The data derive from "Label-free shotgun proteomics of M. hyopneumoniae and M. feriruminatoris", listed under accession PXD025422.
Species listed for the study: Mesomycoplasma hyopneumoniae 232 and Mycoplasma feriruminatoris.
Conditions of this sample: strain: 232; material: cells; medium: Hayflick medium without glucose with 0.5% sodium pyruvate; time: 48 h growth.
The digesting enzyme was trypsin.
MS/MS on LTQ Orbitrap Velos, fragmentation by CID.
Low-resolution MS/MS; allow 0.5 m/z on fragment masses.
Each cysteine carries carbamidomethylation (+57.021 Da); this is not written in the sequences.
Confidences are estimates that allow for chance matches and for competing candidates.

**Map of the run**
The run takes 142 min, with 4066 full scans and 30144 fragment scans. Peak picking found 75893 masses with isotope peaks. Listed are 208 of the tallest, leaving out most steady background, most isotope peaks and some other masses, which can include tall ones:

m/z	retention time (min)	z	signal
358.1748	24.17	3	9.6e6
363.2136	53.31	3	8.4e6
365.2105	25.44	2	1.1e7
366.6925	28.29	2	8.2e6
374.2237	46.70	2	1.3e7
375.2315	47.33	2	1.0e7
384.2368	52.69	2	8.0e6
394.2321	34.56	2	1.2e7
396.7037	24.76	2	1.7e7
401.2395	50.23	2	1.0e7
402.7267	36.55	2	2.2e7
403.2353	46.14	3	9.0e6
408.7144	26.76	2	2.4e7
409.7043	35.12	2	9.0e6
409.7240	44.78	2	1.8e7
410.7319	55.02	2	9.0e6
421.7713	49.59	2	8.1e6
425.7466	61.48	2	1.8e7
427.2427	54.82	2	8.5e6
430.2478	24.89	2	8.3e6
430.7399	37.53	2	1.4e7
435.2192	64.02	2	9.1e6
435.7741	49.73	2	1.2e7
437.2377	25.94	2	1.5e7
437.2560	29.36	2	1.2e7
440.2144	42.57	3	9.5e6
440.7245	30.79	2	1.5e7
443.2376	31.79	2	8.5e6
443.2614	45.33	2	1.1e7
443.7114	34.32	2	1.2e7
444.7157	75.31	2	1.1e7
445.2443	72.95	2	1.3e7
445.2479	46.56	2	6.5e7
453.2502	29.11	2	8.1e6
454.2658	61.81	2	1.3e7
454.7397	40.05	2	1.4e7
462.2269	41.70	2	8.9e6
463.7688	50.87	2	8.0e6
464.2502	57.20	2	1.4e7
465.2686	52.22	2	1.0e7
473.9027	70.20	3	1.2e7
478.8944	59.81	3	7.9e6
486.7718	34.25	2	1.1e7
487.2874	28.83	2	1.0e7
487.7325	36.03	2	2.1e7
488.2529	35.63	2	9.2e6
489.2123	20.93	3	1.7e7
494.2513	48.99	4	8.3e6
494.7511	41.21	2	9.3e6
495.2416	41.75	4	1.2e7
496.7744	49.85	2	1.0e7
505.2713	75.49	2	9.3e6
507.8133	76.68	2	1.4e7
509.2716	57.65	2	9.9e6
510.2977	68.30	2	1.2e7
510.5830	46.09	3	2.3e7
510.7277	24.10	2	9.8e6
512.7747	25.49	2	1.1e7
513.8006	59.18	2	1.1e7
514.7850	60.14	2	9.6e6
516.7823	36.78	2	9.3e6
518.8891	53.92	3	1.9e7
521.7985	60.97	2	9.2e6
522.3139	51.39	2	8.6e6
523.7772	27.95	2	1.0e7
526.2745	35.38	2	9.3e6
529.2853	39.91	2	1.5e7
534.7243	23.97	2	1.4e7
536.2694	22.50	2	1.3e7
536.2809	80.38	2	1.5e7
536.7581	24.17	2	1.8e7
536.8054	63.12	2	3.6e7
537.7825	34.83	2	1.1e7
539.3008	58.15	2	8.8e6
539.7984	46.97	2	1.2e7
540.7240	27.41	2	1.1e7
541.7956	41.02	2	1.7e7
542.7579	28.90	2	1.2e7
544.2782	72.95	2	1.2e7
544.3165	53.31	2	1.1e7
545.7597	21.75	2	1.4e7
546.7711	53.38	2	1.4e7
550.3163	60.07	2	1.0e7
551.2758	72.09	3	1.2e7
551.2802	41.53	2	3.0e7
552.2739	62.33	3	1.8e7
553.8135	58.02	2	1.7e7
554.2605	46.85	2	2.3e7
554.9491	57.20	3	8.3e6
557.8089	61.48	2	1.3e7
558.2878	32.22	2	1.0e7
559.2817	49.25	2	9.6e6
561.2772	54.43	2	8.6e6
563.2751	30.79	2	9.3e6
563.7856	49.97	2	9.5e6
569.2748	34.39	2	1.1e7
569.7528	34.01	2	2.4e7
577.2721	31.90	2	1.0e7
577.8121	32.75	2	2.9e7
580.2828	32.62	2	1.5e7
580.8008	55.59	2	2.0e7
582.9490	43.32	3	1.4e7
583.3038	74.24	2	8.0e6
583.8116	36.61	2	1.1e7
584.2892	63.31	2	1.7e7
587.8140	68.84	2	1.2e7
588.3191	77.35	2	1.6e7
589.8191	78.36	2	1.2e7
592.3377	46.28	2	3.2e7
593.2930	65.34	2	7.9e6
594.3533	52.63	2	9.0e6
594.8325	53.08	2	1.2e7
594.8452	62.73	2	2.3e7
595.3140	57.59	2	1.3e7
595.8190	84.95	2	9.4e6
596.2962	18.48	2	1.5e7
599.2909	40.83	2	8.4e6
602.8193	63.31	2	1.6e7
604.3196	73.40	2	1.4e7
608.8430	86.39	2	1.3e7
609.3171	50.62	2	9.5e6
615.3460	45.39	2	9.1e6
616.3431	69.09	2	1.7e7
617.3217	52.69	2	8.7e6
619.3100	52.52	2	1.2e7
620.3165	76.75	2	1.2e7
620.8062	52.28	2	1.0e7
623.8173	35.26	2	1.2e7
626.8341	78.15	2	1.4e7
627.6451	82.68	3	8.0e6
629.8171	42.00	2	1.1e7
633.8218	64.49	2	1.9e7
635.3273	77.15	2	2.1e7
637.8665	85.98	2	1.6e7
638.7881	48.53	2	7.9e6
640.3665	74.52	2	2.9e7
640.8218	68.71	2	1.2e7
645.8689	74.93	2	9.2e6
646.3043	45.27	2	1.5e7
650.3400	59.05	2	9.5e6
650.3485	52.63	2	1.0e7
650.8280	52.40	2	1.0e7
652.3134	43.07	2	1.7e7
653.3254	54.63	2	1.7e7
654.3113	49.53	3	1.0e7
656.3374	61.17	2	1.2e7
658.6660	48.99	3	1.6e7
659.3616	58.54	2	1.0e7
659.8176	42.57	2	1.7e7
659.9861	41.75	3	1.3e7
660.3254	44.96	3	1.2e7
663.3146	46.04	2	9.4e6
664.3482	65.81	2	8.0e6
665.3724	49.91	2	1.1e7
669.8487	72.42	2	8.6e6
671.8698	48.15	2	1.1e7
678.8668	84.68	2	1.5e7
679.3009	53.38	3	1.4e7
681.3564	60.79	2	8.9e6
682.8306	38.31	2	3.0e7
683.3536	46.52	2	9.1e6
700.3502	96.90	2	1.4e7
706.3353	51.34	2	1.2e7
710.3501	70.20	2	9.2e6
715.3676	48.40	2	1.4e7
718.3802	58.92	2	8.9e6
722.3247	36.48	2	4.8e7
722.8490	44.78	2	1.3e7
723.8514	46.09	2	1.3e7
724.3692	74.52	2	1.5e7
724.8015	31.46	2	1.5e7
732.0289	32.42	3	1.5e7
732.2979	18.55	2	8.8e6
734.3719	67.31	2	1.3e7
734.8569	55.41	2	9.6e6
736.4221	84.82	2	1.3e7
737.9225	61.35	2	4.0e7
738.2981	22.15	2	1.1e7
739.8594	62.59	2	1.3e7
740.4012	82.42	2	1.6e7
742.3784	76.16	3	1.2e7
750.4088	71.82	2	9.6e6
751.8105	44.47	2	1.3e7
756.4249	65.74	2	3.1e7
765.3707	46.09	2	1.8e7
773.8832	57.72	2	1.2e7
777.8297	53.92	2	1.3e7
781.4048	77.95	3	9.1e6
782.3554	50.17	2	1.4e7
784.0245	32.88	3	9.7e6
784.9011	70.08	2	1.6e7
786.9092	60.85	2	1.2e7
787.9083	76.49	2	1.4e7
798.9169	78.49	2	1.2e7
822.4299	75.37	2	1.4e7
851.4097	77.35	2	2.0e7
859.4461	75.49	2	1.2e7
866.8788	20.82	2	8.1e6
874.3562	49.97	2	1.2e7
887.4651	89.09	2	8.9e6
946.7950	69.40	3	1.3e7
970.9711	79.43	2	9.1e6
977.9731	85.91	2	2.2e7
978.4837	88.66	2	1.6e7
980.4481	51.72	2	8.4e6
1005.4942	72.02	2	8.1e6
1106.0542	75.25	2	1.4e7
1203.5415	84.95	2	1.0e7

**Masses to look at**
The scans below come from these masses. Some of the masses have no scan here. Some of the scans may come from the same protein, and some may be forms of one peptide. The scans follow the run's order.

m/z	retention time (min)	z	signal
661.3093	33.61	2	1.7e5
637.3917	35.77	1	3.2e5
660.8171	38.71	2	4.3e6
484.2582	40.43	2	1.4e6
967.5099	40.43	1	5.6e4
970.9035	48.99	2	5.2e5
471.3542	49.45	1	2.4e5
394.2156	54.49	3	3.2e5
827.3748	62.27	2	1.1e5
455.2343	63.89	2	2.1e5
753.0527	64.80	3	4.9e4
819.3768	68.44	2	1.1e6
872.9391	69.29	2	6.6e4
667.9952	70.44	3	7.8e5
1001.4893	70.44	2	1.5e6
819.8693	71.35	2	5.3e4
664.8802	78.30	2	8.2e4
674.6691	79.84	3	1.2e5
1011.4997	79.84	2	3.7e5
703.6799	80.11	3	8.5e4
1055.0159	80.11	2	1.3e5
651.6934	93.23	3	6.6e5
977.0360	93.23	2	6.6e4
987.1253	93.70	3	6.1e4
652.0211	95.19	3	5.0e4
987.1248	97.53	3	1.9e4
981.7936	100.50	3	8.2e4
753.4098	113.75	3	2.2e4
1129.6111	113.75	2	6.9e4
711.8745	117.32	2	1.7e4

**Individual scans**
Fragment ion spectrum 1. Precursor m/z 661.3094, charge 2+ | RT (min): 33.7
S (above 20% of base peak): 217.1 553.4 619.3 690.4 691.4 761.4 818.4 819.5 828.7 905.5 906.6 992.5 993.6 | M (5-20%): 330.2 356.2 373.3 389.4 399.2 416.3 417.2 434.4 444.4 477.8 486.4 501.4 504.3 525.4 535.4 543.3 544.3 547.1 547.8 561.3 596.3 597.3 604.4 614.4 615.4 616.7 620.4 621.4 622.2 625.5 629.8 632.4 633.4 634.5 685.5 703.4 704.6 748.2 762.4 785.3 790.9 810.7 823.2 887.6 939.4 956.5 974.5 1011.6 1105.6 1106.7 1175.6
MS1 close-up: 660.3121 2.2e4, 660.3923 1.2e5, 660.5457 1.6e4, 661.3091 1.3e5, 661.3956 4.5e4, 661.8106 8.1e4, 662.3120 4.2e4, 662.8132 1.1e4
Candidates, best first:
1. SEISSGAAN(deam)DIEK, 0.95
Fragment matches: 619.3 is y5, 690.4 is y6, 761.4 is y7, 818.4 is y8, 905.5 is y9, 992.5 is y10, 1105.6 is y11, 553.4 is y11²⁺, 217.1 is b2, 330.2 is b3, 417.2 is b4, 561.3 is b6, 632.4 is b7, 703.4 is b8, 1175.6 is b12, 974.5 is y10-H2O, 399.2 is b4-H2O, 543.3 is b6-H2O, 685.5 is b8-H2O, 604.4 is a7, 486.4 is y4-H2O or b5-H2O, 504.3 is b5 or y4, 620.4 is y5 iso1, 691.4 is y6 iso1, 704.6 is b8 iso1, 762.4 is y7 iso1, 819.5 is y8 iso1, 906.6 is y9 iso1, 993.6 is y10 iso1, 1106.7 is y11 iso1

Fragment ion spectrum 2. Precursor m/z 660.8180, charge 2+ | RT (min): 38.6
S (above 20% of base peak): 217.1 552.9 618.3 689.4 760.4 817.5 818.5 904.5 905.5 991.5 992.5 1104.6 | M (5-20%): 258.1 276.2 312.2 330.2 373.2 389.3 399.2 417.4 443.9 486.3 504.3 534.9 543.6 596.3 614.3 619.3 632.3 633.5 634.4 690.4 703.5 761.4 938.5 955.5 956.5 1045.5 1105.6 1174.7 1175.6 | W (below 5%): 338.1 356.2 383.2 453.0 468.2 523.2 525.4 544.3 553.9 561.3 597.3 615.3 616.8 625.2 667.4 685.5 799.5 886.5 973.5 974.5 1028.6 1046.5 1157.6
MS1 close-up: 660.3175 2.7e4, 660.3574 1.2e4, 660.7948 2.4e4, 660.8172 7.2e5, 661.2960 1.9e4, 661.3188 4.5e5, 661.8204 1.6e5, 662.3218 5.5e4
Relative to scan 1, the neutral mass is about 0.98 Da lighter. The peaks in common include that scan's b2, b3, b4, b6, b7, b8 and y11²⁺.
Candidates, best first:
1. SEISSGAANDIEK, 0.99
Fragment matches: 276.2 is y2, 618.3 is y5, 689.4 is y6, 760.4 is y7, 817.5 is y8, 904.5 is y9, 991.5 is y10, 1104.6 is y11, 552.9 is y11²⁺, 217.1 is b2, 330.2 is b3, 417.4 is b4, 561.3 is b6, 632.3 is b7, 703.5 is b8, 1045.5 is b11, 1174.7 is b12, 258.1 is y2-H2O, 886.5 is y9-H2O, 443.9 is y9-H2O²⁺, 973.5 is y10-H2O, 312.2 is b3-H2O, 399.2 is b4-H2O, 614.3 is b7-H2O, 685.5 is b8-H2O, 1028.6 is b11-NH3, 1157.6 is b12-NH3, 486.3 is b5-H2O or y4-H2O, 504.3 is b5 or y4, 615.3 is b7-H2O iso1, 619.3 is y5 iso1, 690.4 is y6 iso1, 761.4 is y7 iso1, 818.5 is y8 iso1, 905.5 is y9 iso1, 992.5 is y10 iso1, 1046.5 is b11 iso1, 1105.6 is y11 iso1, 1175.6 is b12 iso1

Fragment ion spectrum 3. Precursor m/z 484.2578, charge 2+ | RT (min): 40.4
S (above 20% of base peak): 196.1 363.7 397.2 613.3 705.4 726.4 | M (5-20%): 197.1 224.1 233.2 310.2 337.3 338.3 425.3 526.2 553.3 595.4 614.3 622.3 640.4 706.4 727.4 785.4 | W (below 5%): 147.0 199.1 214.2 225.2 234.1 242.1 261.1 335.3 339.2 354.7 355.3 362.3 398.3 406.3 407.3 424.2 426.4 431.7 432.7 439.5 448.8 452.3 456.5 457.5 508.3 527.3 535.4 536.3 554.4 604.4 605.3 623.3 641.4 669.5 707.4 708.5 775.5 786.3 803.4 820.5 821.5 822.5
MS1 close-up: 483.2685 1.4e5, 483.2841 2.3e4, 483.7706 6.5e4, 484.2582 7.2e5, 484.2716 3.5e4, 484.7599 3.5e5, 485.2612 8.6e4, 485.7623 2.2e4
Candidates, best first:
1. QIISESYK, 0.98
Fragment matches: 310.2 is y2, 397.2 is y3, 526.2 is y4, 613.3 is y5, 726.4 is y6, 363.7 is y6²⁺, 242.1 is b2, 355.3 is b3, 595.4 is y5-H2O, 224.1 is b2-H2O, 337.3 is b3-H2O, 338.3 is b3-NH3, 425.3 is b4-NH3, 553.3 is b5-H2O, 640.4 is b6-H2O, 803.4 is b7-H2O, 214.2 is a2, 398.3 is y3 iso1, 426.4 is b4-NH3 iso1, 527.3 is y4 iso1, 614.3 is y5 iso1, 727.4 is y6 iso1

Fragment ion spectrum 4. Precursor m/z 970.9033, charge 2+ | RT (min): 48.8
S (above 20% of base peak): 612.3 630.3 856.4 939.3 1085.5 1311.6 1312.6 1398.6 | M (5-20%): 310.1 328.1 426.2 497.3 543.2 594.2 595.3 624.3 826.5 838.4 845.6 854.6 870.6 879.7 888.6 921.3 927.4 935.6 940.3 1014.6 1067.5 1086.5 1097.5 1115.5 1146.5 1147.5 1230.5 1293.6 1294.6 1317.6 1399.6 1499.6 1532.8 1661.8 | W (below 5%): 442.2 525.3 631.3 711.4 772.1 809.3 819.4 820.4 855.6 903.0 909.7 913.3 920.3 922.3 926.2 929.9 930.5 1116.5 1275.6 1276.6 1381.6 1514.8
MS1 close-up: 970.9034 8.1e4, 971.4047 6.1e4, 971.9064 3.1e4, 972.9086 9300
Candidates, best first:
1. SQPETSPETGTDSSQENF, 0.99
Fragment matches: 624.3 is y5, 711.4 is y6, 826.5 is y7, 927.4 is y8, 1085.5 is y10, 1311.6 is y12, 1398.6 is y13, 1499.6 is y14, 442.2 is b4, 543.2 is b5, 630.3 is b6, 856.4 is b8, 1014.6 is b10, 1115.5 is b11, 1230.5 is b12, 1317.6 is b13, 1532.8 is b15, 1661.8 is b16, 809.3 is y7-NH3, 1067.5 is y10-H2O, 1293.6 is y12-H2O, 1381.6 is y13-NH3, 525.3 is b5-H2O, 612.3 is b6-H2O, 838.4 is b8-H2O, 1097.5 is b11-H2O, 1514.8 is b15-H2O, 631.3 is b6 iso1, 1086.5 is y10 iso1, 1116.5 is b11 iso1, 1312.6 is y12 iso1, 1399.6 is y13 iso1

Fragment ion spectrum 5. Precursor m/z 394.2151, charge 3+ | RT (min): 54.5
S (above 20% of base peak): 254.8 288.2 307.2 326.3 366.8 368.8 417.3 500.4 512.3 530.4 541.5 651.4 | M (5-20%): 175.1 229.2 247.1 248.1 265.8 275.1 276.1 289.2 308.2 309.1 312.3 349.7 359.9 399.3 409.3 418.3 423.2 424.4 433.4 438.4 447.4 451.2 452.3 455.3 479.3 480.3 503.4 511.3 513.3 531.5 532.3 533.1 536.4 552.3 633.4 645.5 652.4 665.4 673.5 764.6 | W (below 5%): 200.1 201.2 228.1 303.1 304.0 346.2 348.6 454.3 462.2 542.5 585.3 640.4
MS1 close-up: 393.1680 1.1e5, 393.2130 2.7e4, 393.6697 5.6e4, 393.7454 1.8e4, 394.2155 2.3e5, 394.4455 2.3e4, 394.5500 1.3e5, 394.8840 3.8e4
Candidates, best first:
1. VGHEIDIEIR, 0.99
Fragment matches: 175.1 is y1, 288.2 is y2, 417.3 is y3, 530.4 is y4, 265.8 is y4²⁺, 645.5 is y5, 541.5 is y9²⁺, 423.2 is b4, 536.4 is b5, 651.4 is b6, 326.3 is b6²⁺, 764.6 is b7, 447.4 is b8²⁺, 399.3 is y3-H2O, 633.4 is b6-H2O, 418.3 is y3 iso1, 531.5 is y4 iso1, 652.4 is b6 iso1

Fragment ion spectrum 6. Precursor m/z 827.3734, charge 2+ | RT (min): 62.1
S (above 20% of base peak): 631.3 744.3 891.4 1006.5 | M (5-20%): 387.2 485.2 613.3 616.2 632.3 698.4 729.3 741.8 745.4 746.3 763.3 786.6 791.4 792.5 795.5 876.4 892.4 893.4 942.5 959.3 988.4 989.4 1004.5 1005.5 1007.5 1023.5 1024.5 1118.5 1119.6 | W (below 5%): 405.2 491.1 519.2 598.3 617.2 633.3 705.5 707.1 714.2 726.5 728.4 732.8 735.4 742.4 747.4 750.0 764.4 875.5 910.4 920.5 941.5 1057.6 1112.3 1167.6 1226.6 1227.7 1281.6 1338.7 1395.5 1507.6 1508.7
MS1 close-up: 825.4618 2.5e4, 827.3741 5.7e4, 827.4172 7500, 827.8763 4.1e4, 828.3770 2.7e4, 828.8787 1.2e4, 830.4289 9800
Candidates, best first:
1. GNSGGYNLM(ox)LPEEEK, 0.99
Fragment matches: 405.2 is y3, 631.3 is y5, 744.3 is y6, 891.4 is y7, 1004.5 is y8, 1118.5 is y9, 1281.6 is y10, 1338.7 is y11, 698.4 is y12²⁺, 763.3 is b8, 910.4 is b9, 1023.5 is b10, 1507.6 is b14, 387.2 is y3-H2O, 613.3 is y5-H2O, 726.5 is y6-H2O, 519.2 is b6-NH3, 1006.5 is b10-NH3, 764.4 is b8 iso1, 892.4 is y7 iso1, 1007.5 is b10-NH3 iso1, 1024.5 is b10 iso1, 1119.6 is y9 iso1, 1508.7 is b14 iso1

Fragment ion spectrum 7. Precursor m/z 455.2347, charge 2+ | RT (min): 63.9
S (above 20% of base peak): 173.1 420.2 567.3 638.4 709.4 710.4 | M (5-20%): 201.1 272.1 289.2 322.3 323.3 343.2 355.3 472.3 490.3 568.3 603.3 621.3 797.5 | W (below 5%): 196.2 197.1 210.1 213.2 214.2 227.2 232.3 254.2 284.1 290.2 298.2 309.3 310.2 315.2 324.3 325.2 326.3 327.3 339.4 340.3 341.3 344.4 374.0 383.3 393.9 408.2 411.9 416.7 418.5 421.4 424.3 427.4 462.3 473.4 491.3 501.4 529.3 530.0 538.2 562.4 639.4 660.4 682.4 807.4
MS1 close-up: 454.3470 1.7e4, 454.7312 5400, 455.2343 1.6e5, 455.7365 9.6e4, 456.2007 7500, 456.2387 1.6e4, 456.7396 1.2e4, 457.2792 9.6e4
Candidates, best first:
1. SIAAFMGGR, 0.99
Fragment matches: 289.2 is y3, 420.2 is y4, 567.3 is y5, 638.4 is y6, 709.4 is y7, 355.3 is y7²⁺, 201.1 is b2, 272.1 is b3, 343.2 is b4, 490.3 is b5, 325.2 is b4-H2O, 472.3 is b5-H2O, 603.3 is b6-H2O, 173.1 is a2, 315.2 is a4, 421.4 is y4 iso1, 473.4 is b5-H2O iso1, 491.3 is b5 iso1, 568.3 is y5 iso1, 639.4 is y6 iso1, 710.4 is y7 iso1

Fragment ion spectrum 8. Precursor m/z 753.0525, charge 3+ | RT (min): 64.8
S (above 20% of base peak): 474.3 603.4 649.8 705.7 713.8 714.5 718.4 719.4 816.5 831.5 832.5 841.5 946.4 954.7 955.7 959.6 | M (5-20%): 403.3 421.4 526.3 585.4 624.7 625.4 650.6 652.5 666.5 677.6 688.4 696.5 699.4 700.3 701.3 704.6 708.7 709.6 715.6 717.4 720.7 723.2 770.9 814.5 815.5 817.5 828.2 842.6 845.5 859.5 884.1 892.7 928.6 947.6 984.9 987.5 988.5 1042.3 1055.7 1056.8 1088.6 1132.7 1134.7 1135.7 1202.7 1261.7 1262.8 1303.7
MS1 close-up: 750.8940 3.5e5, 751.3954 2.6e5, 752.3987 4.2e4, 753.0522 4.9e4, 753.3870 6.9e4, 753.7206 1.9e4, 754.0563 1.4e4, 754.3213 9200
Candidates, best first:
1. VREQTQVITNEQIDEAIDR, 0.99
Fragment matches: 403.3 is y3, 474.3 is y4, 603.4 is y5, 718.4 is y6, 831.5 is y7, 959.6 is y8, 1088.6 is y9, 1202.7 is y10, 1303.7 is y11, 652.5 is y11²⁺, 841.5 is b7, 421.4 is b7²⁺, 954.7 is b8, 1055.7 is b9, 828.2 is b14²⁺, 892.7 is b15²⁺, 984.9 is b17²⁺, 1042.3 is b18²⁺, 814.5 is y7-NH3, 585.4 is b10²⁺ or y5-H2O, 719.4 is y6 iso1, 832.5 is y7 iso1, 842.6 is b7 iso1, 955.7 is b8 iso1, 1056.8 is b9 iso1

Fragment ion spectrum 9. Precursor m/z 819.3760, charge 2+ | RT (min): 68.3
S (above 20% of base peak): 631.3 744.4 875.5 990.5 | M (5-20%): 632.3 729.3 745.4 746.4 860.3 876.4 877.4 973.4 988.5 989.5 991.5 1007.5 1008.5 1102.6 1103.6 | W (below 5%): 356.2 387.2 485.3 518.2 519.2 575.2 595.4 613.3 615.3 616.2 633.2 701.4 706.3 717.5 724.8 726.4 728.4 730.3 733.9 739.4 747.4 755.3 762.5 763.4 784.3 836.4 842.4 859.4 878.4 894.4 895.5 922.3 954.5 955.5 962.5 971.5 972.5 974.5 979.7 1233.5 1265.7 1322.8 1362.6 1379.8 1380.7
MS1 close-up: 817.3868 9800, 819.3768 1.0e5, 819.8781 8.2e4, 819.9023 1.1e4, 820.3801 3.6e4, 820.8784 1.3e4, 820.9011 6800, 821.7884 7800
Compared with scan 6, this peptide measures about 15.99 Da lighter. Shared peaks include scan 6's b8, y5 and y6. Moved by the same mass: that scan's b9 to 894.4, b10 to 1007.5, y7 to 875.5, y8 to 988.5, y9 to 1102.6.
Candidates, best first:
1. GNSGGYNLMLPEEEK, 0.99
Fragment matches: 631.3 is y5, 744.4 is y6, 875.5 is y7, 988.5 is y8, 1102.6 is y9, 1265.7 is y10, 1322.8 is y11, 1379.8 is y12, 733.9 is y13²⁺, 763.4 is b8, 894.4 is b9, 1007.5 is b10, 1233.5 is b12, 387.2 is y3-H2O, 613.3 is y5-H2O, 356.2 is b5-NH3, 518.2 is b6-H2O, 519.2 is b6-NH3, 877.4 is b9-NH3, 989.5 is b10-H2O, 990.5 is b10-NH3, 745.4 is y6 iso1, 878.4 is b9-NH3 iso1, 895.5 is b9 iso1, 991.5 is b10-NH3 iso1, 1008.5 is b10 iso1, 1103.6 is y9 iso1, 1380.7 is y12 iso1

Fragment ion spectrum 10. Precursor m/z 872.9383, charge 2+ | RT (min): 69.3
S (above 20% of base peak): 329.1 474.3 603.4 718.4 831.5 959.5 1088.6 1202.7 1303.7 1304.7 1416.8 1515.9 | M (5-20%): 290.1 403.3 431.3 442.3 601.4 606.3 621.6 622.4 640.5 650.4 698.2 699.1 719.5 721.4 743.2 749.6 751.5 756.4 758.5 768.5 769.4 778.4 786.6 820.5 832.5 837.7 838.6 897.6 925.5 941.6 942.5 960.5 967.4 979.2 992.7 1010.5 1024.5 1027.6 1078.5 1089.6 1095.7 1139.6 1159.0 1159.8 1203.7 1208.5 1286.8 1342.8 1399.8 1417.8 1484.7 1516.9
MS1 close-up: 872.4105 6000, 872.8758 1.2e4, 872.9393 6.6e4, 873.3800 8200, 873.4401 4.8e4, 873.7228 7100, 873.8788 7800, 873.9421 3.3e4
Relative to scan 8, this peptide measures about 512.27 Da lighter. The peaks in common include scan 8's y4, y5, y6, y7, y8, y9, y10 and y11. Shifted by that mass: scan 8's b7 to 329.1 (b3 here), b8 to 442.3 (b4 here).
Candidates, best first:
1. TQVITNEQIDEAIDR, 0.99
Fragment matches: 290.1 is y2, 403.3 is y3, 474.3 is y4, 603.4 is y5, 718.4 is y6, 831.5 is y7, 959.5 is y8, 1088.6 is y9, 1202.7 is y10, 1303.7 is y11, 1416.8 is y12, 1515.9 is y13, 329.1 is b3, 442.3 is b4, 786.6 is b7, 1027.6 is b9, 1342.8 is b12, 941.6 is y8-H2O, 942.5 is y8-NH3, 749.6 is y13-H2O²⁺, 640.5 is b6-NH3, 768.5 is b7-H2O, 769.4 is b7-NH3, 897.6 is b8-NH3, 1010.5 is b9-NH3, 758.5 is y13²⁺ or a7, 719.5 is y6 iso1, 832.5 is y7 iso1, 960.5 is y8 iso1, 1089.6 is y9 iso1, 1203.7 is y10 iso1, 1304.7 is y11 iso1, 1417.8 is y12 iso1, 1516.9 is y13 iso1

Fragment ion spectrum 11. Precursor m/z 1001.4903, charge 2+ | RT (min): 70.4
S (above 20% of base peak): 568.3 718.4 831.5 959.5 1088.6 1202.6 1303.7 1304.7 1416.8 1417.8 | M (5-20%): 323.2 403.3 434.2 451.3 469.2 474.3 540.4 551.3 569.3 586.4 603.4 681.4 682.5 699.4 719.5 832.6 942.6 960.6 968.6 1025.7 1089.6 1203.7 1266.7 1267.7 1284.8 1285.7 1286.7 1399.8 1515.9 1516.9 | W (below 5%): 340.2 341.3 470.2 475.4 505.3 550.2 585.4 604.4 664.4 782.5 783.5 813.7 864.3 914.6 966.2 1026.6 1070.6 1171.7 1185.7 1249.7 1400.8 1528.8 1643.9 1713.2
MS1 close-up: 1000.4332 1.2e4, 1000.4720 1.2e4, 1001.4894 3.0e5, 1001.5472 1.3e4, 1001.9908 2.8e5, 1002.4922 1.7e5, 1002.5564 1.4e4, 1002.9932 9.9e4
Compared with scan 8, the neutral mass is about 255.17 Da lighter. The peaks in common include that scan's y4, y5, y6, y7, y8, y9, y10 and y11. Moved by the same mass: that scan's b8 to 699.4 (b6 here).
Candidates, best first:
1. EQTQVITNEQIDEAIDR, 0.99
Fragment matches: 403.3 is y3, 474.3 is y4, 603.4 is y5, 718.4 is y6, 831.5 is y7, 959.5 is y8, 1088.6 is y9, 1202.6 is y10, 1303.7 is y11, 1416.8 is y12, 1515.9 is y13, 1643.9 is y14, 699.4 is b6, 914.6 is b8, 1171.7 is b10, 1284.8 is b11, 1399.8 is b12, 1528.8 is b13, 585.4 is y5-H2O, 942.6 is y8-NH3, 1070.6 is y9-H2O, 1185.7 is y10-NH3, 1285.7 is y11-H2O, 1286.7 is y11-NH3, 341.3 is b3-H2O, 469.2 is b4-H2O, 568.3 is b5-H2O, 681.4 is b6-H2O, 782.5 is b7-H2O, 1266.7 is b11-H2O, 475.4 is y4 iso1, 604.4 is y5 iso1, 719.5 is y6 iso1, 832.6 is y7 iso1, 960.6 is y8 iso1, 1089.6 is y9 iso1, 1203.7 is y10 iso1, 1304.7 is y11 iso1, 1400.8 is b12 iso1, 1417.8 is y12 iso1, 1516.9 is y13 iso1

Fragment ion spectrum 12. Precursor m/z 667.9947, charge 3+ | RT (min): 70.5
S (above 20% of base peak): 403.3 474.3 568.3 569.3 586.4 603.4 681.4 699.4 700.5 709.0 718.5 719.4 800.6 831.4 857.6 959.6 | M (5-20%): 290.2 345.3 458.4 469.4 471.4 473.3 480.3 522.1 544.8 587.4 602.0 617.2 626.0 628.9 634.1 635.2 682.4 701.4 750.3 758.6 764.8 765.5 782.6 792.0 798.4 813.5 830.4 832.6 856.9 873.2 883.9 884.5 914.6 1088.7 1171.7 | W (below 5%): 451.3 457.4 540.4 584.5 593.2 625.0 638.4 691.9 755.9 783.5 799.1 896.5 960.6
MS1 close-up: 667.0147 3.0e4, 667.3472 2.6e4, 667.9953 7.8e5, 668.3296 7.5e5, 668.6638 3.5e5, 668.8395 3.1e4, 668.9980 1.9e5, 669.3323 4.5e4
The same neutral mass as scan 11, in a different charge state and at about the same time. Recurring here: scan 11's b10, y3, y4, y5, y6, y7, y8 and y9.
Candidates, best first:
1. EQTQVITNEQIDEAIDR, 0.99
Fragment matches: 290.2 is y2, 403.3 is y3, 474.3 is y4, 603.4 is y5, 718.5 is y6, 831.4 is y7, 959.6 is y8, 480.3 is y8²⁺, 1088.7 is y9, 544.8 is y9²⁺, 602.0 is y10²⁺, 709.0 is y12²⁺, 758.6 is y13²⁺, 873.2 is y15²⁺, 699.4 is b6, 1171.7 is b10, 856.9 is b15²⁺, 457.4 is y4-NH3, 471.4 is y8-H2O²⁺, 469.4 is b4-H2O, 568.3 is b5-H2O, 681.4 is b6-H2O, 896.5 is b8-H2O, 634.1 is b11-H2O²⁺, 586.4 is b10²⁺ or b5, 800.6 is b14²⁺ or b7, 813.5 is y7-H2O or y14-H2O²⁺, 719.4 is y6 iso1, 832.6 is y7 iso1, 960.6 is y8 iso1

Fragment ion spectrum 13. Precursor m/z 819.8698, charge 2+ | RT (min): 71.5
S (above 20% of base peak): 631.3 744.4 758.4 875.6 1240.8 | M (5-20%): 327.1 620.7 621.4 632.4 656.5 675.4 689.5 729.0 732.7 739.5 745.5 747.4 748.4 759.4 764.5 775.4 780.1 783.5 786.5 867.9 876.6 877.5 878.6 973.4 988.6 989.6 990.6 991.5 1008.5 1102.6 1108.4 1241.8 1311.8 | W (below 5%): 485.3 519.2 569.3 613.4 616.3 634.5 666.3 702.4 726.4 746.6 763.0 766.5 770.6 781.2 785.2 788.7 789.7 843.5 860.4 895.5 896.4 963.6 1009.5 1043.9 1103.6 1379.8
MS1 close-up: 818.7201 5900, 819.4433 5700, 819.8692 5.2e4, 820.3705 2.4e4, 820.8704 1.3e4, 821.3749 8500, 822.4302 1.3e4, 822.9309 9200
Compared with scan 9, the neutral mass is about 0.99 Da heavier. Shared peaks include that scan's y5, y6, y7, y8, y9 and y12.
Candidates, best first:
1. GN(deam)SGGYNLMLPEEEK, 0.85
Fragment matches: 631.3 is y5, 744.4 is y6, 875.6 is y7, 988.6 is y8, 1102.6 is y9, 1379.8 is y12, 764.5 is b8, 895.5 is b9, 1008.5 is b10, 613.4 is y5-H2O, 726.4 is y6-H2O, 519.2 is b6-H2O, 747.4 is b8-NH3, 990.6 is b10-H2O, 991.5 is b10-NH3, 632.4 is y5 iso1, 745.5 is y6 iso1, 748.4 is b8-NH3 iso1, 876.6 is y7 iso1, 989.6 is y8 iso1, 1009.5 is b10 iso1, 1103.6 is y9 iso1

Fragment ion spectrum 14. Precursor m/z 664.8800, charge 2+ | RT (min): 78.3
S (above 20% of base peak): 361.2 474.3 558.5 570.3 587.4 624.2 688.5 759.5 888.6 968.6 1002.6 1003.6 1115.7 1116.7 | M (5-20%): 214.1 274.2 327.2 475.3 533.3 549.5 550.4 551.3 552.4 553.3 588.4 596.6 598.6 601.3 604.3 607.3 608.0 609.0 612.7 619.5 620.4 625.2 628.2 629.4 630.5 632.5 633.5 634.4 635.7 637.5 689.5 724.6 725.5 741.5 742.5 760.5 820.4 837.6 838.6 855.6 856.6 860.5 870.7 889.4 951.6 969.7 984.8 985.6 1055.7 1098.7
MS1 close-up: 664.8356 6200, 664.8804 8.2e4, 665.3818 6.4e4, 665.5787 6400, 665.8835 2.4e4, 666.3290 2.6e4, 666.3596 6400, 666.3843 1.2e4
Candidates, best first:
1. NVINEATLLSVR, 0.99
Fragment matches: 274.2 is y2, 361.2 is y3, 474.3 is y4, 587.4 is y5, 688.5 is y6, 759.5 is y7, 888.6 is y8, 1002.6 is y9, 1115.7 is y10, 558.5 is y10²⁺, 608.0 is y11²⁺, 214.1 is b2, 327.2 is b3, 570.3 is b5, 855.6 is b8, 968.6 is b9, 1055.7 is b10, 741.5 is y7-H2O, 870.7 is y8-H2O, 1098.7 is y10-NH3, 549.5 is y10-H2O²⁺, 553.3 is b5-NH3, 837.6 is b8-H2O, 838.6 is b8-NH3, 951.6 is b9-NH3, 742.5 is b7 or y7-NH3, 475.3 is y4 iso1, 588.4 is y5 iso1, 689.5 is y6 iso1, 760.5 is y7 iso1, 856.6 is b8 iso1, 889.4 is y8 iso1, 969.7 is b9 iso1, 1003.6 is y9 iso1, 1116.7 is y10 iso1

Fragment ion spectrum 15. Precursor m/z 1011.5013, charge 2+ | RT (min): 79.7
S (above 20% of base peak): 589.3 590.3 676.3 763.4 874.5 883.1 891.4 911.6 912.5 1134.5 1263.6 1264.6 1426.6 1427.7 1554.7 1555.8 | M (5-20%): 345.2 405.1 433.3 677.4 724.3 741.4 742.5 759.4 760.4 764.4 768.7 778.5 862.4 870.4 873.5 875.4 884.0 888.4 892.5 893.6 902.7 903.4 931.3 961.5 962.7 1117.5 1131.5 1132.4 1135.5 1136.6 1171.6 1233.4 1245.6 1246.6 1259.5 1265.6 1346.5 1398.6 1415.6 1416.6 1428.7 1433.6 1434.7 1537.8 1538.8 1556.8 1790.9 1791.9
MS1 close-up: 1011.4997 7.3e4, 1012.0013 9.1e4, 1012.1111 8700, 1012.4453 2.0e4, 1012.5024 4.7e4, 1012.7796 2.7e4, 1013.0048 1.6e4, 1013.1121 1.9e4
Candidates, best first:
1. SLGPIQYEQDQSSPFLGR, 0.99
Fragment matches: 345.2 is y3, 589.3 is y5, 676.3 is y6, 763.4 is y7, 891.4 is y8, 1134.5 is y10, 1263.6 is y11, 1426.6 is y12, 1554.7 is y13, 883.1 is y15²⁺, 911.6 is y16²⁺, 759.4 is b7, 888.4 is b8, 1131.5 is b10, 1259.5 is b11, 1346.5 is b12, 1433.6 is b13, 1790.9 is b16, 874.5 is y8-NH3, 1117.5 is y10-NH3, 1245.6 is y11-H2O, 1246.6 is y11-NH3, 741.4 is b7-H2O, 870.4 is b8-H2O, 1415.6 is b13-H2O, 590.3 is y5 iso1, 677.4 is y6 iso1, 760.4 is b7 iso1, 764.4 is y7 iso1, 875.4 is y8-NH3 iso1, 892.5 is y8 iso1, 1132.4 is b10 iso1, 1135.5 is y10 iso1, 1264.6 is y11 iso1, 1427.7 is y12 iso1, 1434.7 is b13 iso1, 1555.8 is y13 iso1, 1791.9 is b16 iso1

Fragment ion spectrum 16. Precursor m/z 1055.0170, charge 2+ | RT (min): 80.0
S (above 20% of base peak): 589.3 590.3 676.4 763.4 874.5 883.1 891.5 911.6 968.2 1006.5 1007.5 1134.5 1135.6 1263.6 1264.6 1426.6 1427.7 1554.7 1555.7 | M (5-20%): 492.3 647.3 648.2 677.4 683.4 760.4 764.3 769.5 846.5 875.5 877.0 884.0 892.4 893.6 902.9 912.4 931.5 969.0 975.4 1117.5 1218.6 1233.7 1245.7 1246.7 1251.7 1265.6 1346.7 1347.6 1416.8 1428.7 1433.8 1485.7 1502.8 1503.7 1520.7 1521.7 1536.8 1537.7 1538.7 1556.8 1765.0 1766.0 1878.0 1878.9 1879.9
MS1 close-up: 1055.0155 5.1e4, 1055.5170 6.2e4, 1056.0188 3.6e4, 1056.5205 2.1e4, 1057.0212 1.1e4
Against scan 15, the neutral mass is about 87.03 Da heavier. Shared peaks include that scan's y7, y8, y10, y11, y12, y13, y15²⁺ and y16²⁺. Moved by the same mass: that scan's b7 to 846.5 (b8 here), b8 to 975.4 (b9 here), b10 to 1218.6 (b11 here), b11 to 1346.7 (b12 here), b12 to 1433.8 (b13 here).
Candidates, best first:
1. SSLGPIQYEQDQSSPFLGR, 0.99
Fragment matches: 492.3 is y4, 589.3 is y5, 676.4 is y6, 763.4 is y7, 891.5 is y8, 1006.5 is y9, 1134.5 is y10, 1263.6 is y11, 1426.6 is y12, 1554.7 is y13, 883.1 is y15²⁺, 911.6 is y16²⁺, 968.2 is y17²⁺, 683.4 is b7, 846.5 is b8, 975.4 is b9, 1218.6 is b11, 1346.7 is b12, 1433.8 is b13, 1520.7 is b14, 1878.0 is b17, 1117.5 is y10-NH3, 1245.7 is y11-H2O, 1537.7 is y13-NH3, 590.3 is y5 iso1, 677.4 is y6 iso1, 764.3 is y7 iso1, 892.4 is y8 iso1, 1007.5 is y9 iso1, 1135.6 is y10 iso1, 1264.6 is y11 iso1, 1347.6 is b12 iso1, 1427.7 is y12 iso1, 1521.7 is b14 iso1, 1538.7 is y13-NH3 iso1, 1555.7 is y13 iso1, 1878.9 is b17 iso1

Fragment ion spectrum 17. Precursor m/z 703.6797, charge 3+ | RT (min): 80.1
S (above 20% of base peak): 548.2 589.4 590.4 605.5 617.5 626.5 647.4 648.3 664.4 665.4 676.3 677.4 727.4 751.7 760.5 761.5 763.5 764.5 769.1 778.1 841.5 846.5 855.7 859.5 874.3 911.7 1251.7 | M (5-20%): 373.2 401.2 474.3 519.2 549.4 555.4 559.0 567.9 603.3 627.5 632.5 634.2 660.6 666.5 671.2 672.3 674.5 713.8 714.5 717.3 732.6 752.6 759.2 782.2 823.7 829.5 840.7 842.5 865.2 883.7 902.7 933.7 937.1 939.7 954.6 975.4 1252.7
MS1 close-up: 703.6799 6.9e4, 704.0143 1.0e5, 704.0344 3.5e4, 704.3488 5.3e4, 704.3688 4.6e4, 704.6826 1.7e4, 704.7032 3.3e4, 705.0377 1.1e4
Same neutral mass as scan 16, at another charge and at about the same time. Shared peaks include that scan's b8, b9, y5, y6, y7 and y16²⁺.
Candidates, best first:
1. SSLGPIQYEQDQSSPFLGR, 0.90
Fragment matches: 589.4 is y5, 676.3 is y6, 763.5 is y7, 567.9 is y10²⁺, 632.5 is y11²⁺, 713.8 is y12²⁺, 778.1 is y13²⁺, 911.7 is y16²⁺, 555.4 is b6, 846.5 is b8, 975.4 is b9, 717.3 is b13²⁺, 939.7 is b17²⁺, 474.3 is y4-H2O, 829.5 is b8-NH3, 590.4 is y5 iso1, 677.4 is y6 iso1, 764.5 is y7 iso1

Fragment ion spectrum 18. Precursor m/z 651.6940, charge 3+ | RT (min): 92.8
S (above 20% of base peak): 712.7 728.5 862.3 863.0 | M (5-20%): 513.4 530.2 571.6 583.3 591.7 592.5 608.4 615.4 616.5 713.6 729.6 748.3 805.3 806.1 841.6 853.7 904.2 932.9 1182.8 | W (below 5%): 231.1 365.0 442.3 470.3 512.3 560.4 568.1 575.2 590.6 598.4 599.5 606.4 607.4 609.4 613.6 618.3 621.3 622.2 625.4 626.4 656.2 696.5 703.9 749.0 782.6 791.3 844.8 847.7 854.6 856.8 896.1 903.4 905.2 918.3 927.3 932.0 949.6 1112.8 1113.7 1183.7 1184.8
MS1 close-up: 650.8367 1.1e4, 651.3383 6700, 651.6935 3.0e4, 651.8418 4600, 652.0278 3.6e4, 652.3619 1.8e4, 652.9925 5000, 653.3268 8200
Candidates, best first:
1. TENNAIKPDEILNQILK, 0.99
Fragment matches: 615.4 is y5, 728.5 is y6, 841.6 is y7, 1182.8 is y10, 591.7 is y10²⁺, 712.7 is y12²⁺, 748.3 is y13²⁺, 805.3 is y14²⁺, 862.3 is y15²⁺, 231.1 is b2, 530.2 is b5, 847.7 is b15²⁺, 904.2 is b16²⁺, 598.4 is y5-NH3, 853.7 is y15-NH3²⁺, 512.3 is b5-H2O, 626.4 is b6-NH3, 729.6 is y6 iso1, 1183.7 is y10 iso1

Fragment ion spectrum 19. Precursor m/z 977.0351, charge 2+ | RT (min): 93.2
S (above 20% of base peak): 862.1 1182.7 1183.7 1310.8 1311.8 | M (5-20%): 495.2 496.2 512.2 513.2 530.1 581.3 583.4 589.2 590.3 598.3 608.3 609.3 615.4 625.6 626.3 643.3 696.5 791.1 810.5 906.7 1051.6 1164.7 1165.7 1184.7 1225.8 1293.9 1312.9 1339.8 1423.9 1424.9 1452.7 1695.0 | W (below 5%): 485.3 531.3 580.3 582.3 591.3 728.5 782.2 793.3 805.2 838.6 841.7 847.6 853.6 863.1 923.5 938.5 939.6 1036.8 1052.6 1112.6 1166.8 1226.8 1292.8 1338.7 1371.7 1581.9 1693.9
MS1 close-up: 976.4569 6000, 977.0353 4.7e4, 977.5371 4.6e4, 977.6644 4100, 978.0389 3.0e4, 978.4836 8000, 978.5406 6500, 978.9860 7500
The same neutral mass as scan 18, in a different charge state and at about the same time. Recurring here: scan 18's b5, y6, y7, y10 and y15²⁺.
Candidates, best first:
1. TENNAIKPDEILNQILK, 0.99
Fragment matches: 728.5 is y6, 841.7 is y7, 1182.7 is y10, 1310.8 is y11, 1423.9 is y12, 862.1 is y15²⁺, 530.1 is b5, 643.3 is b6, 1112.6 is b10, 1338.7 is b12, 1452.7 is b13, 791.1 is b14²⁺, 1693.9 is b15, 598.3 is y5-NH3, 1164.7 is y10-H2O, 1165.7 is y10-NH3, 1292.8 is y11-H2O, 512.2 is b5-H2O, 513.2 is b5-NH3, 626.3 is b6-NH3, 531.3 is b5 iso1, 1166.8 is y10-NH3 iso1, 1183.7 is y10 iso1, 1311.8 is y11 iso1, 1424.9 is y12 iso1, 1695.0 is b15 iso1

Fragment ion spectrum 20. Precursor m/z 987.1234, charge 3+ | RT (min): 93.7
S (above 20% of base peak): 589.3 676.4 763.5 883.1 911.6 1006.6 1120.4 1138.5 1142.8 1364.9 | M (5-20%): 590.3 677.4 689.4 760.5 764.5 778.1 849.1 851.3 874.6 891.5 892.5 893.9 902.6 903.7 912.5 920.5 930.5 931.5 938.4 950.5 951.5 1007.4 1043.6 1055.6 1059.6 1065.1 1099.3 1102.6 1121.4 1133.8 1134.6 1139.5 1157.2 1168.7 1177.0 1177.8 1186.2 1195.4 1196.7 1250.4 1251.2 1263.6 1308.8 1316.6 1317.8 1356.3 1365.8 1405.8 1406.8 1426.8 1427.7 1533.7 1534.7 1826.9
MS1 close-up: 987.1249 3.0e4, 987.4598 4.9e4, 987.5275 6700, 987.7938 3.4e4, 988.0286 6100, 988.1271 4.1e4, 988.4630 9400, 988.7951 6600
Against scan 16, this peptide measures about 850.33 Da heavier. The peaks in common include scan 16's y6, y7, y8, y9, y10, y11, y15²⁺ and y16²⁺. Shifted by that mass: that scan's b7 to 1533.7 (b14 here).
Candidates, best first:
1. MVTEWGM(ox)SSLGPIQYEQDQSSPFLGR, 0.85
2. M(ox)VTEWGMSSLGPIQYEQDQSSPFLGR, 0.15
Fragment matches for the first candidate: 589.3 is y5, 676.4 is y6, 763.5 is y7, 891.5 is y8, 1006.6 is y9, 1134.6 is y10, 1263.6 is y11, 778.1 is y13²⁺, 883.1 is y15²⁺, 911.6 is y16²⁺, 1157.2 is y21²⁺, 1250.4 is y22²⁺, 851.3 is b7, 938.4 is b8, 1138.5 is b10, 1195.4 is b11, 1533.7 is b14, 849.1 is b15²⁺, 1099.3 is b19²⁺, 1142.8 is b20²⁺, 1186.2 is b21²⁺, 902.6 is y16-H2O²⁺, 920.5 is b8-H2O, 1177.0 is b21-H2O²⁺, 1364.9 is b24²⁺ or y24²⁺, 1405.8 is b13 or y25-H2O²⁺, 590.3 is y5 iso1, 677.4 is y6 iso1, 764.5 is y7 iso1, 1139.5 is b10 iso1, 1534.7 is b14 iso1

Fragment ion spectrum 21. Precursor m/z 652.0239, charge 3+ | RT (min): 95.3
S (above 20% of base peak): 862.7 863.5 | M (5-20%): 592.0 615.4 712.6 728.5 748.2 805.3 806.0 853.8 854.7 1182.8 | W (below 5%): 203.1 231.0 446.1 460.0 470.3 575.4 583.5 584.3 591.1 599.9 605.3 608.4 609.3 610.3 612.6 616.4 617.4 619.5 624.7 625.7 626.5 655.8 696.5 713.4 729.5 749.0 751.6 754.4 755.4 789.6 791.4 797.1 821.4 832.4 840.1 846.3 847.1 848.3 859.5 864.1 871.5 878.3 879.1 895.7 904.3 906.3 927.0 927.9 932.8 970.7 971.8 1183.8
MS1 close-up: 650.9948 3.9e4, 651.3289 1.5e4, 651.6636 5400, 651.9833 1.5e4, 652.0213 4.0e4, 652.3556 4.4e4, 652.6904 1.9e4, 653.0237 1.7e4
Relative to scan 18, this peptide measures about 0.99 Da heavier. Recurring here: scan 18's b2, y5, y6, y10, y10²⁺, y12²⁺, y13²⁺ and y15²⁺.
Candidates, best first:
1. TENN(deam)AIKPDEILNQILK, 0.70
2. TEN(deam)NAIKPDEILNQILK, 0.30
Fragment matches for the first candidate: 615.4 is y5, 728.5 is y6, 1182.8 is y10, 592.0 is y10²⁺, 712.6 is y12²⁺, 748.2 is y13²⁺, 862.7 is y15²⁺, 231.0 is b2, 616.4 is y5 iso1, 729.5 is y6 iso1, 1183.8 is y10 iso1

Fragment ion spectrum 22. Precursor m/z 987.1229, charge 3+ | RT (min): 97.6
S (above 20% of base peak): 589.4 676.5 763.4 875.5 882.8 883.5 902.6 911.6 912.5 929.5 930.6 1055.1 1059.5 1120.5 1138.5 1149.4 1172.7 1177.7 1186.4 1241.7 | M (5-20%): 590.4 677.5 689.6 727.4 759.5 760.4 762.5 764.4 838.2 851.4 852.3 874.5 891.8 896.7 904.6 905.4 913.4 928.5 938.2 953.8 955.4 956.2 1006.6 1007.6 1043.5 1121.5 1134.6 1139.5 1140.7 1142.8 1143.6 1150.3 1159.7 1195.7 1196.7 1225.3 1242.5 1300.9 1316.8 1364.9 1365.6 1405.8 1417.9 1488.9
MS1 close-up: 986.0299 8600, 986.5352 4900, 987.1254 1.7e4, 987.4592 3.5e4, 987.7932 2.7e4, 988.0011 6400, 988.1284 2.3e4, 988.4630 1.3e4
The same precursor as scan 20, but 4 min later. A modification may sit on another residue here, which would move the fragments between the two sites. Recurring here: that scan's b11, b20²⁺, y5, y6, y7, y9, y10 and y16²⁺.
Candidates, best first:
1. M(ox)VTEWGMSSLGPIQYEQDQSSPFLGR, 0.60
2. MVTEWGM(ox)SSLGPIQYEQDQSSPFLGR, 0.40
Fragment matches for the first candidate: 589.4 is y5, 676.5 is y6, 763.4 is y7, 1006.6 is y9, 1134.6 is y10, 911.6 is y16²⁺, 1055.1 is y19²⁺, 1149.4 is y21²⁺, 851.4 is b7, 1138.5 is b10, 1195.7 is b11, 1142.8 is b20²⁺, 1364.9 is b24²⁺, 904.6 is b16-H2O²⁺, 1120.5 is b10-H2O or y20²⁺, 590.4 is y5 iso1, 677.5 is y6 iso1, 764.4 is y7 iso1, 1007.6 is y9 iso1, 1139.5 is b10 iso1, 1196.7 is b11 iso1

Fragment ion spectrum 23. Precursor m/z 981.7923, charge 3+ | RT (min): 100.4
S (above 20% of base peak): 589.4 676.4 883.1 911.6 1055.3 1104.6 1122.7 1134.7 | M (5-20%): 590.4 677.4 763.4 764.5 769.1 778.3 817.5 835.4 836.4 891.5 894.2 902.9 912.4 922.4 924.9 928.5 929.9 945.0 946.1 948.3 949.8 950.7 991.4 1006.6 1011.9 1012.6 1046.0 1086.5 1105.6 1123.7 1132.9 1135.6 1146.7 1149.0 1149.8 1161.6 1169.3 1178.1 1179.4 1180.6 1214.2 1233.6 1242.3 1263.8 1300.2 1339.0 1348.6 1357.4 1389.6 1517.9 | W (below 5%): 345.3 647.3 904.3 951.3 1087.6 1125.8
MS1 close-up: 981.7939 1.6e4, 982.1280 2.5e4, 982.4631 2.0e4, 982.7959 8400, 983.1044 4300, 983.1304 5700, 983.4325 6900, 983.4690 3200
Compared with scan 20, this peptide measures about 15.99 Da lighter. Shared peaks include that scan's y6, y7, y8, y9, y11, y13²⁺, y15²⁺ and y16²⁺. Shifted by that mass: that scan's b7 to 835.4, b8 to 922.4, b10 to 1122.7, b11 to 1179.4, b14 to 1517.9.
Candidates, best first:
1. MVTEWGMSSLGPIQYEQDQSSPFLGR, 0.99
Fragment matches: 345.3 is y3, 589.4 is y5, 676.4 is y6, 763.4 is y7, 891.5 is y8, 1006.6 is y9, 1263.8 is y11, 778.3 is y13²⁺, 883.1 is y15²⁺, 911.6 is y16²⁺, 1011.9 is y18²⁺, 1055.3 is y19²⁺, 1149.0 is y21²⁺, 1242.3 is y22²⁺, 1357.4 is y24²⁺, 647.3 is b5, 835.4 is b7, 922.4 is b8, 1122.7 is b10, 1179.4 is b11, 1389.6 is b13, 1517.9 is b14, 1178.1 is b21²⁺, 1300.2 is b23²⁺, 769.1 is y13-H2O²⁺, 1046.0 is y19-H2O²⁺, 817.5 is b7-H2O, 991.4 is b9-H2O, 1104.6 is b10-H2O, 1161.6 is b11-H2O, 1125.8 is b20-H2O²⁺, 1169.3 is b21-H2O²⁺, 1134.7 is y10 or b20²⁺, 590.4 is y5 iso1, 677.4 is y6 iso1, 764.5 is y7 iso1, 836.4 is b7 iso1, 1105.6 is b10-H2O iso1, 1123.7 is b10 iso1

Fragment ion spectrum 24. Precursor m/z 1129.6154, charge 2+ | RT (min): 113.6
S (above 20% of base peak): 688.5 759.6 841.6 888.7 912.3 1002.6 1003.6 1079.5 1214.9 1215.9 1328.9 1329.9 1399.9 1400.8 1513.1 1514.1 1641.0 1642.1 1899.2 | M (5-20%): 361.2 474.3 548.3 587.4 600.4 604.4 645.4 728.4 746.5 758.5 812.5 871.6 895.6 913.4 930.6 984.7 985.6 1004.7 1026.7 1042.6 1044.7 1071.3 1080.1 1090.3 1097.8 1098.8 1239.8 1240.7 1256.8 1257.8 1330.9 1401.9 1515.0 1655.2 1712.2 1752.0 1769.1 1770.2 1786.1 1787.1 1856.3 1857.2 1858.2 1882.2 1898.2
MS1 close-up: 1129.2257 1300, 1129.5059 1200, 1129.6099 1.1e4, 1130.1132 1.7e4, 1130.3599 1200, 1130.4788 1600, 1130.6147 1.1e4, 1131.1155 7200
Against scan 14, the neutral mass is about 929.47 Da heavier. Recurring here: that scan's y3, y4, y5, y6, y7, y8 and y9. Moved by the same mass: that scan's b3 to 1256.8 (b13 here), b9 to 1898.2 (b19 here).
Candidates, best first:
1. TPGFSGAQLANVINEATLLSVR, 0.99
Fragment matches: 361.2 is y3, 474.3 is y4, 587.4 is y5, 688.5 is y6, 759.6 is y7, 888.7 is y8, 1002.6 is y9, 1214.9 is y11, 1328.9 is y12, 1399.9 is y13, 1513.1 is y14, 1641.0 is y15, 1712.2 is y16, 1769.1 is y17, 1856.3 is y18, 1079.5 is y21²⁺, 746.5 is b8, 930.6 is b10, 1044.7 is b11, 1256.8 is b13, 1898.2 is b19, 871.6 is y8-NH3, 984.7 is y9-H2O, 985.6 is y9-NH3, 1097.8 is y10-H2O, 1098.8 is y10-NH3, 1752.0 is y17-NH3, 600.4 is b7-H2O, 728.4 is b8-H2O, 841.6 is b9-H2O, 1026.7 is b11-H2O, 1239.8 is b13-NH3, 1003.6 is y9 iso1, 1240.7 is b13-NH3 iso1, 1257.8 is b13 iso1, 1329.9 is y12 iso1, 1514.1 is y14 iso1, 1642.1 is y15 iso1, 1770.2 is y17 iso1, 1857.2 is y18 iso1, 1899.2 is b19 iso1

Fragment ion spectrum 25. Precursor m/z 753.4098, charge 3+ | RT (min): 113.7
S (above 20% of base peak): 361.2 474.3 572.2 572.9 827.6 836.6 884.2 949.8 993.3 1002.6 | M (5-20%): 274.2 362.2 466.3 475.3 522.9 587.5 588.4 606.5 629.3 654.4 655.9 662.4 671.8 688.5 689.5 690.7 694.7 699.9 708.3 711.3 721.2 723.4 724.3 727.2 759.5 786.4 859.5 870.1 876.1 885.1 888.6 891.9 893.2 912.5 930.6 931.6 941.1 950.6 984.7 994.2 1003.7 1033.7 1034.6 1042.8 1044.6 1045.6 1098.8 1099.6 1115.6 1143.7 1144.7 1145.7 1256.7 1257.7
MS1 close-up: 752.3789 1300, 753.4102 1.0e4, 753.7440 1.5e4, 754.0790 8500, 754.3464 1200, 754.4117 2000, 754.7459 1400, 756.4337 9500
The same neutral mass as scan 24, in a different charge state and at about the same time. The peaks in common include scan 24's b13, y3, y4, y5, y6, y7, y8 and y9.
Candidates, best first:
1. TPGFSGAQLANVINEATLLSVR, 0.99
Fragment matches: 274.2 is y2, 361.2 is y3, 474.3 is y4, 587.5 is y5, 688.5 is y6, 759.5 is y7, 888.6 is y8, 1002.6 is y9, 1115.6 is y10, 859.5 is b9, 930.6 is b10, 1044.6 is b11, 522.9 is b11²⁺, 1143.7 is b12, 572.2 is b12²⁺, 1256.7 is b13, 786.4 is b16²⁺, 836.6 is b17²⁺, 893.2 is b18²⁺, 949.8 is b19²⁺, 993.3 is b20²⁺, 1042.8 is b21²⁺, 655.9 is y12-H2O²⁺, 876.1 is y17-H2O²⁺, 912.5 is b10-H2O, 827.6 is b17-H2O²⁺, 884.2 is b18-H2O²⁺, 1033.7 is b21-H2O²⁺, 362.2 is y3 iso1, 475.3 is y4 iso1, 588.4 is y5 iso1, 689.5 is y6 iso1, 931.6 is b10 iso1, 1003.7 is y9 iso1, 1045.6 is b11 iso1, 1144.7 is b12 iso1, 1257.7 is b13 iso1

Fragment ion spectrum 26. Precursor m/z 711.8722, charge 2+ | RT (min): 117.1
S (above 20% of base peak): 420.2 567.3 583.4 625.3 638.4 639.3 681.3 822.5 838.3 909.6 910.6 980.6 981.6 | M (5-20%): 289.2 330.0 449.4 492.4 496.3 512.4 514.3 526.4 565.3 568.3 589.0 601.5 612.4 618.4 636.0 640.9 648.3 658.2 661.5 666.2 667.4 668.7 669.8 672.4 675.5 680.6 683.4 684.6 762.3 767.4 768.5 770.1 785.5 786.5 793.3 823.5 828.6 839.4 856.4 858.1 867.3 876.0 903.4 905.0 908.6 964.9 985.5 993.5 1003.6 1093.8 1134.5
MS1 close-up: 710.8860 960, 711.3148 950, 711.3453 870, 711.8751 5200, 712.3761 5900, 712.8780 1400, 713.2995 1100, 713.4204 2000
Compared with scan 7, the neutral mass is about 513.28 Da heavier. The peaks in common include scan 7's y3, y4, y5 and y6. Shifted by that mass: that scan's b3 to 785.5 (b8 here), b4 to 856.4 (b9 here), b5 to 1003.6 (b10 here).
Candidates, best first:
1. SELLASIAAFMGGR, 0.99
Fragment matches: 289.2 is y3, 420.2 is y4, 567.3 is y5, 638.4 is y6, 822.5 is y8, 909.6 is y9, 980.6 is y10, 514.3 is b5, 601.5 is b6, 785.5 is b8, 856.4 is b9, 1003.6 is b10, 496.3 is b5-H2O, 583.4 is b6-H2O, 985.5 is b10-H2O, 568.3 is y5 iso1, 639.3 is y6 iso1, 786.5 is b8 iso1, 823.5 is y8 iso1, 910.6 is y9 iso1, 981.6 is y10 iso1

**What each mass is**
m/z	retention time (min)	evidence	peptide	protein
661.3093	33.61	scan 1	SEISSGAAN(deam)DIEK	ftsH
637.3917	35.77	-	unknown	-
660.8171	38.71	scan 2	SEISSGAANDIEK	ftsH
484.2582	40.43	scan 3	QIISESYK	ftsH
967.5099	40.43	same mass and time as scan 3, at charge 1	QIISESYK	ftsH
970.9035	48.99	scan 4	SQPETSPETGTDSSQENF	ftsH
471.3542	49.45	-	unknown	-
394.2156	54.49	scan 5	VGHEIDIEIR	ftsH
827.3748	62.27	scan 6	GNSGGYNLM(ox)LPEEEK	ftsH
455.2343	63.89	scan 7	SIAAFMGGR	ftsH
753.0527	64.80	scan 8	VREQTQVITNEQIDEAIDR	ftsH
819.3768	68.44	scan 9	GNSGGYNLMLPEEEK	ftsH
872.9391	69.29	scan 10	TQVITNEQIDEAIDR	ftsH
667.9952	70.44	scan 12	EQTQVITNEQIDEAIDR	ftsH
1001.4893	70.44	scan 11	EQTQVITNEQIDEAIDR	ftsH
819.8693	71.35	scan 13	GN(deam)SGGYNLMLPEEEK	ftsH
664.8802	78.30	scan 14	NVINEATLLSVR	ftsH
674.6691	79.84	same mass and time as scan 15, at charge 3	SLGPIQYEQDQSSPFLGR	ftsH
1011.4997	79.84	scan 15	SLGPIQYEQDQSSPFLGR	ftsH
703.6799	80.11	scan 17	SSLGPIQYEQDQSSPFLGR	ftsH
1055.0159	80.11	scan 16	SSLGPIQYEQDQSSPFLGR	ftsH
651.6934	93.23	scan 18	TENNAIKPDEILNQILK	ftsH
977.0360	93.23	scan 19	TENNAIKPDEILNQILK	ftsH
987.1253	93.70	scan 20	MVTEWGM(ox)SSLGPIQYEQDQSSPFLGR (site uncertain)	ftsH
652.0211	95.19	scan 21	TENN(deam)AIKPDEILNQILK (site uncertain)	ftsH
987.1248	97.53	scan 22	M(ox)VTEWGMSSLGPIQYEQDQSSPFLGR (site uncertain)	ftsH
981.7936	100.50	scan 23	MVTEWGMSSLGPIQYEQDQSSPFLGR	ftsH
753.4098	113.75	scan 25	TPGFSGAQLANVINEATLLSVR	ftsH
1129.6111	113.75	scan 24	TPGFSGAQLANVINEATLLSVR	ftsH
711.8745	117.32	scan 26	SELLASIAAFMGGR	ftsH

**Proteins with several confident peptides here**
- Scans 1, 2, 3, 4, 5, 6, 7, 8, 9, 10, 11, 12, 13, 14, 15, 16, 17, 18, 19, 20, 21, 22, 23, 24, 25 and 26: 16 peptides of ATP-dependent zinc metalloprotease FtsH (ftsH, Q601M7, Mesomycoplasma hyopneumoniae). These scans cover residues 430-468, 517-531, 537-550, 560-572, 580-605, 617-634 and 681-715 of its 715 residues.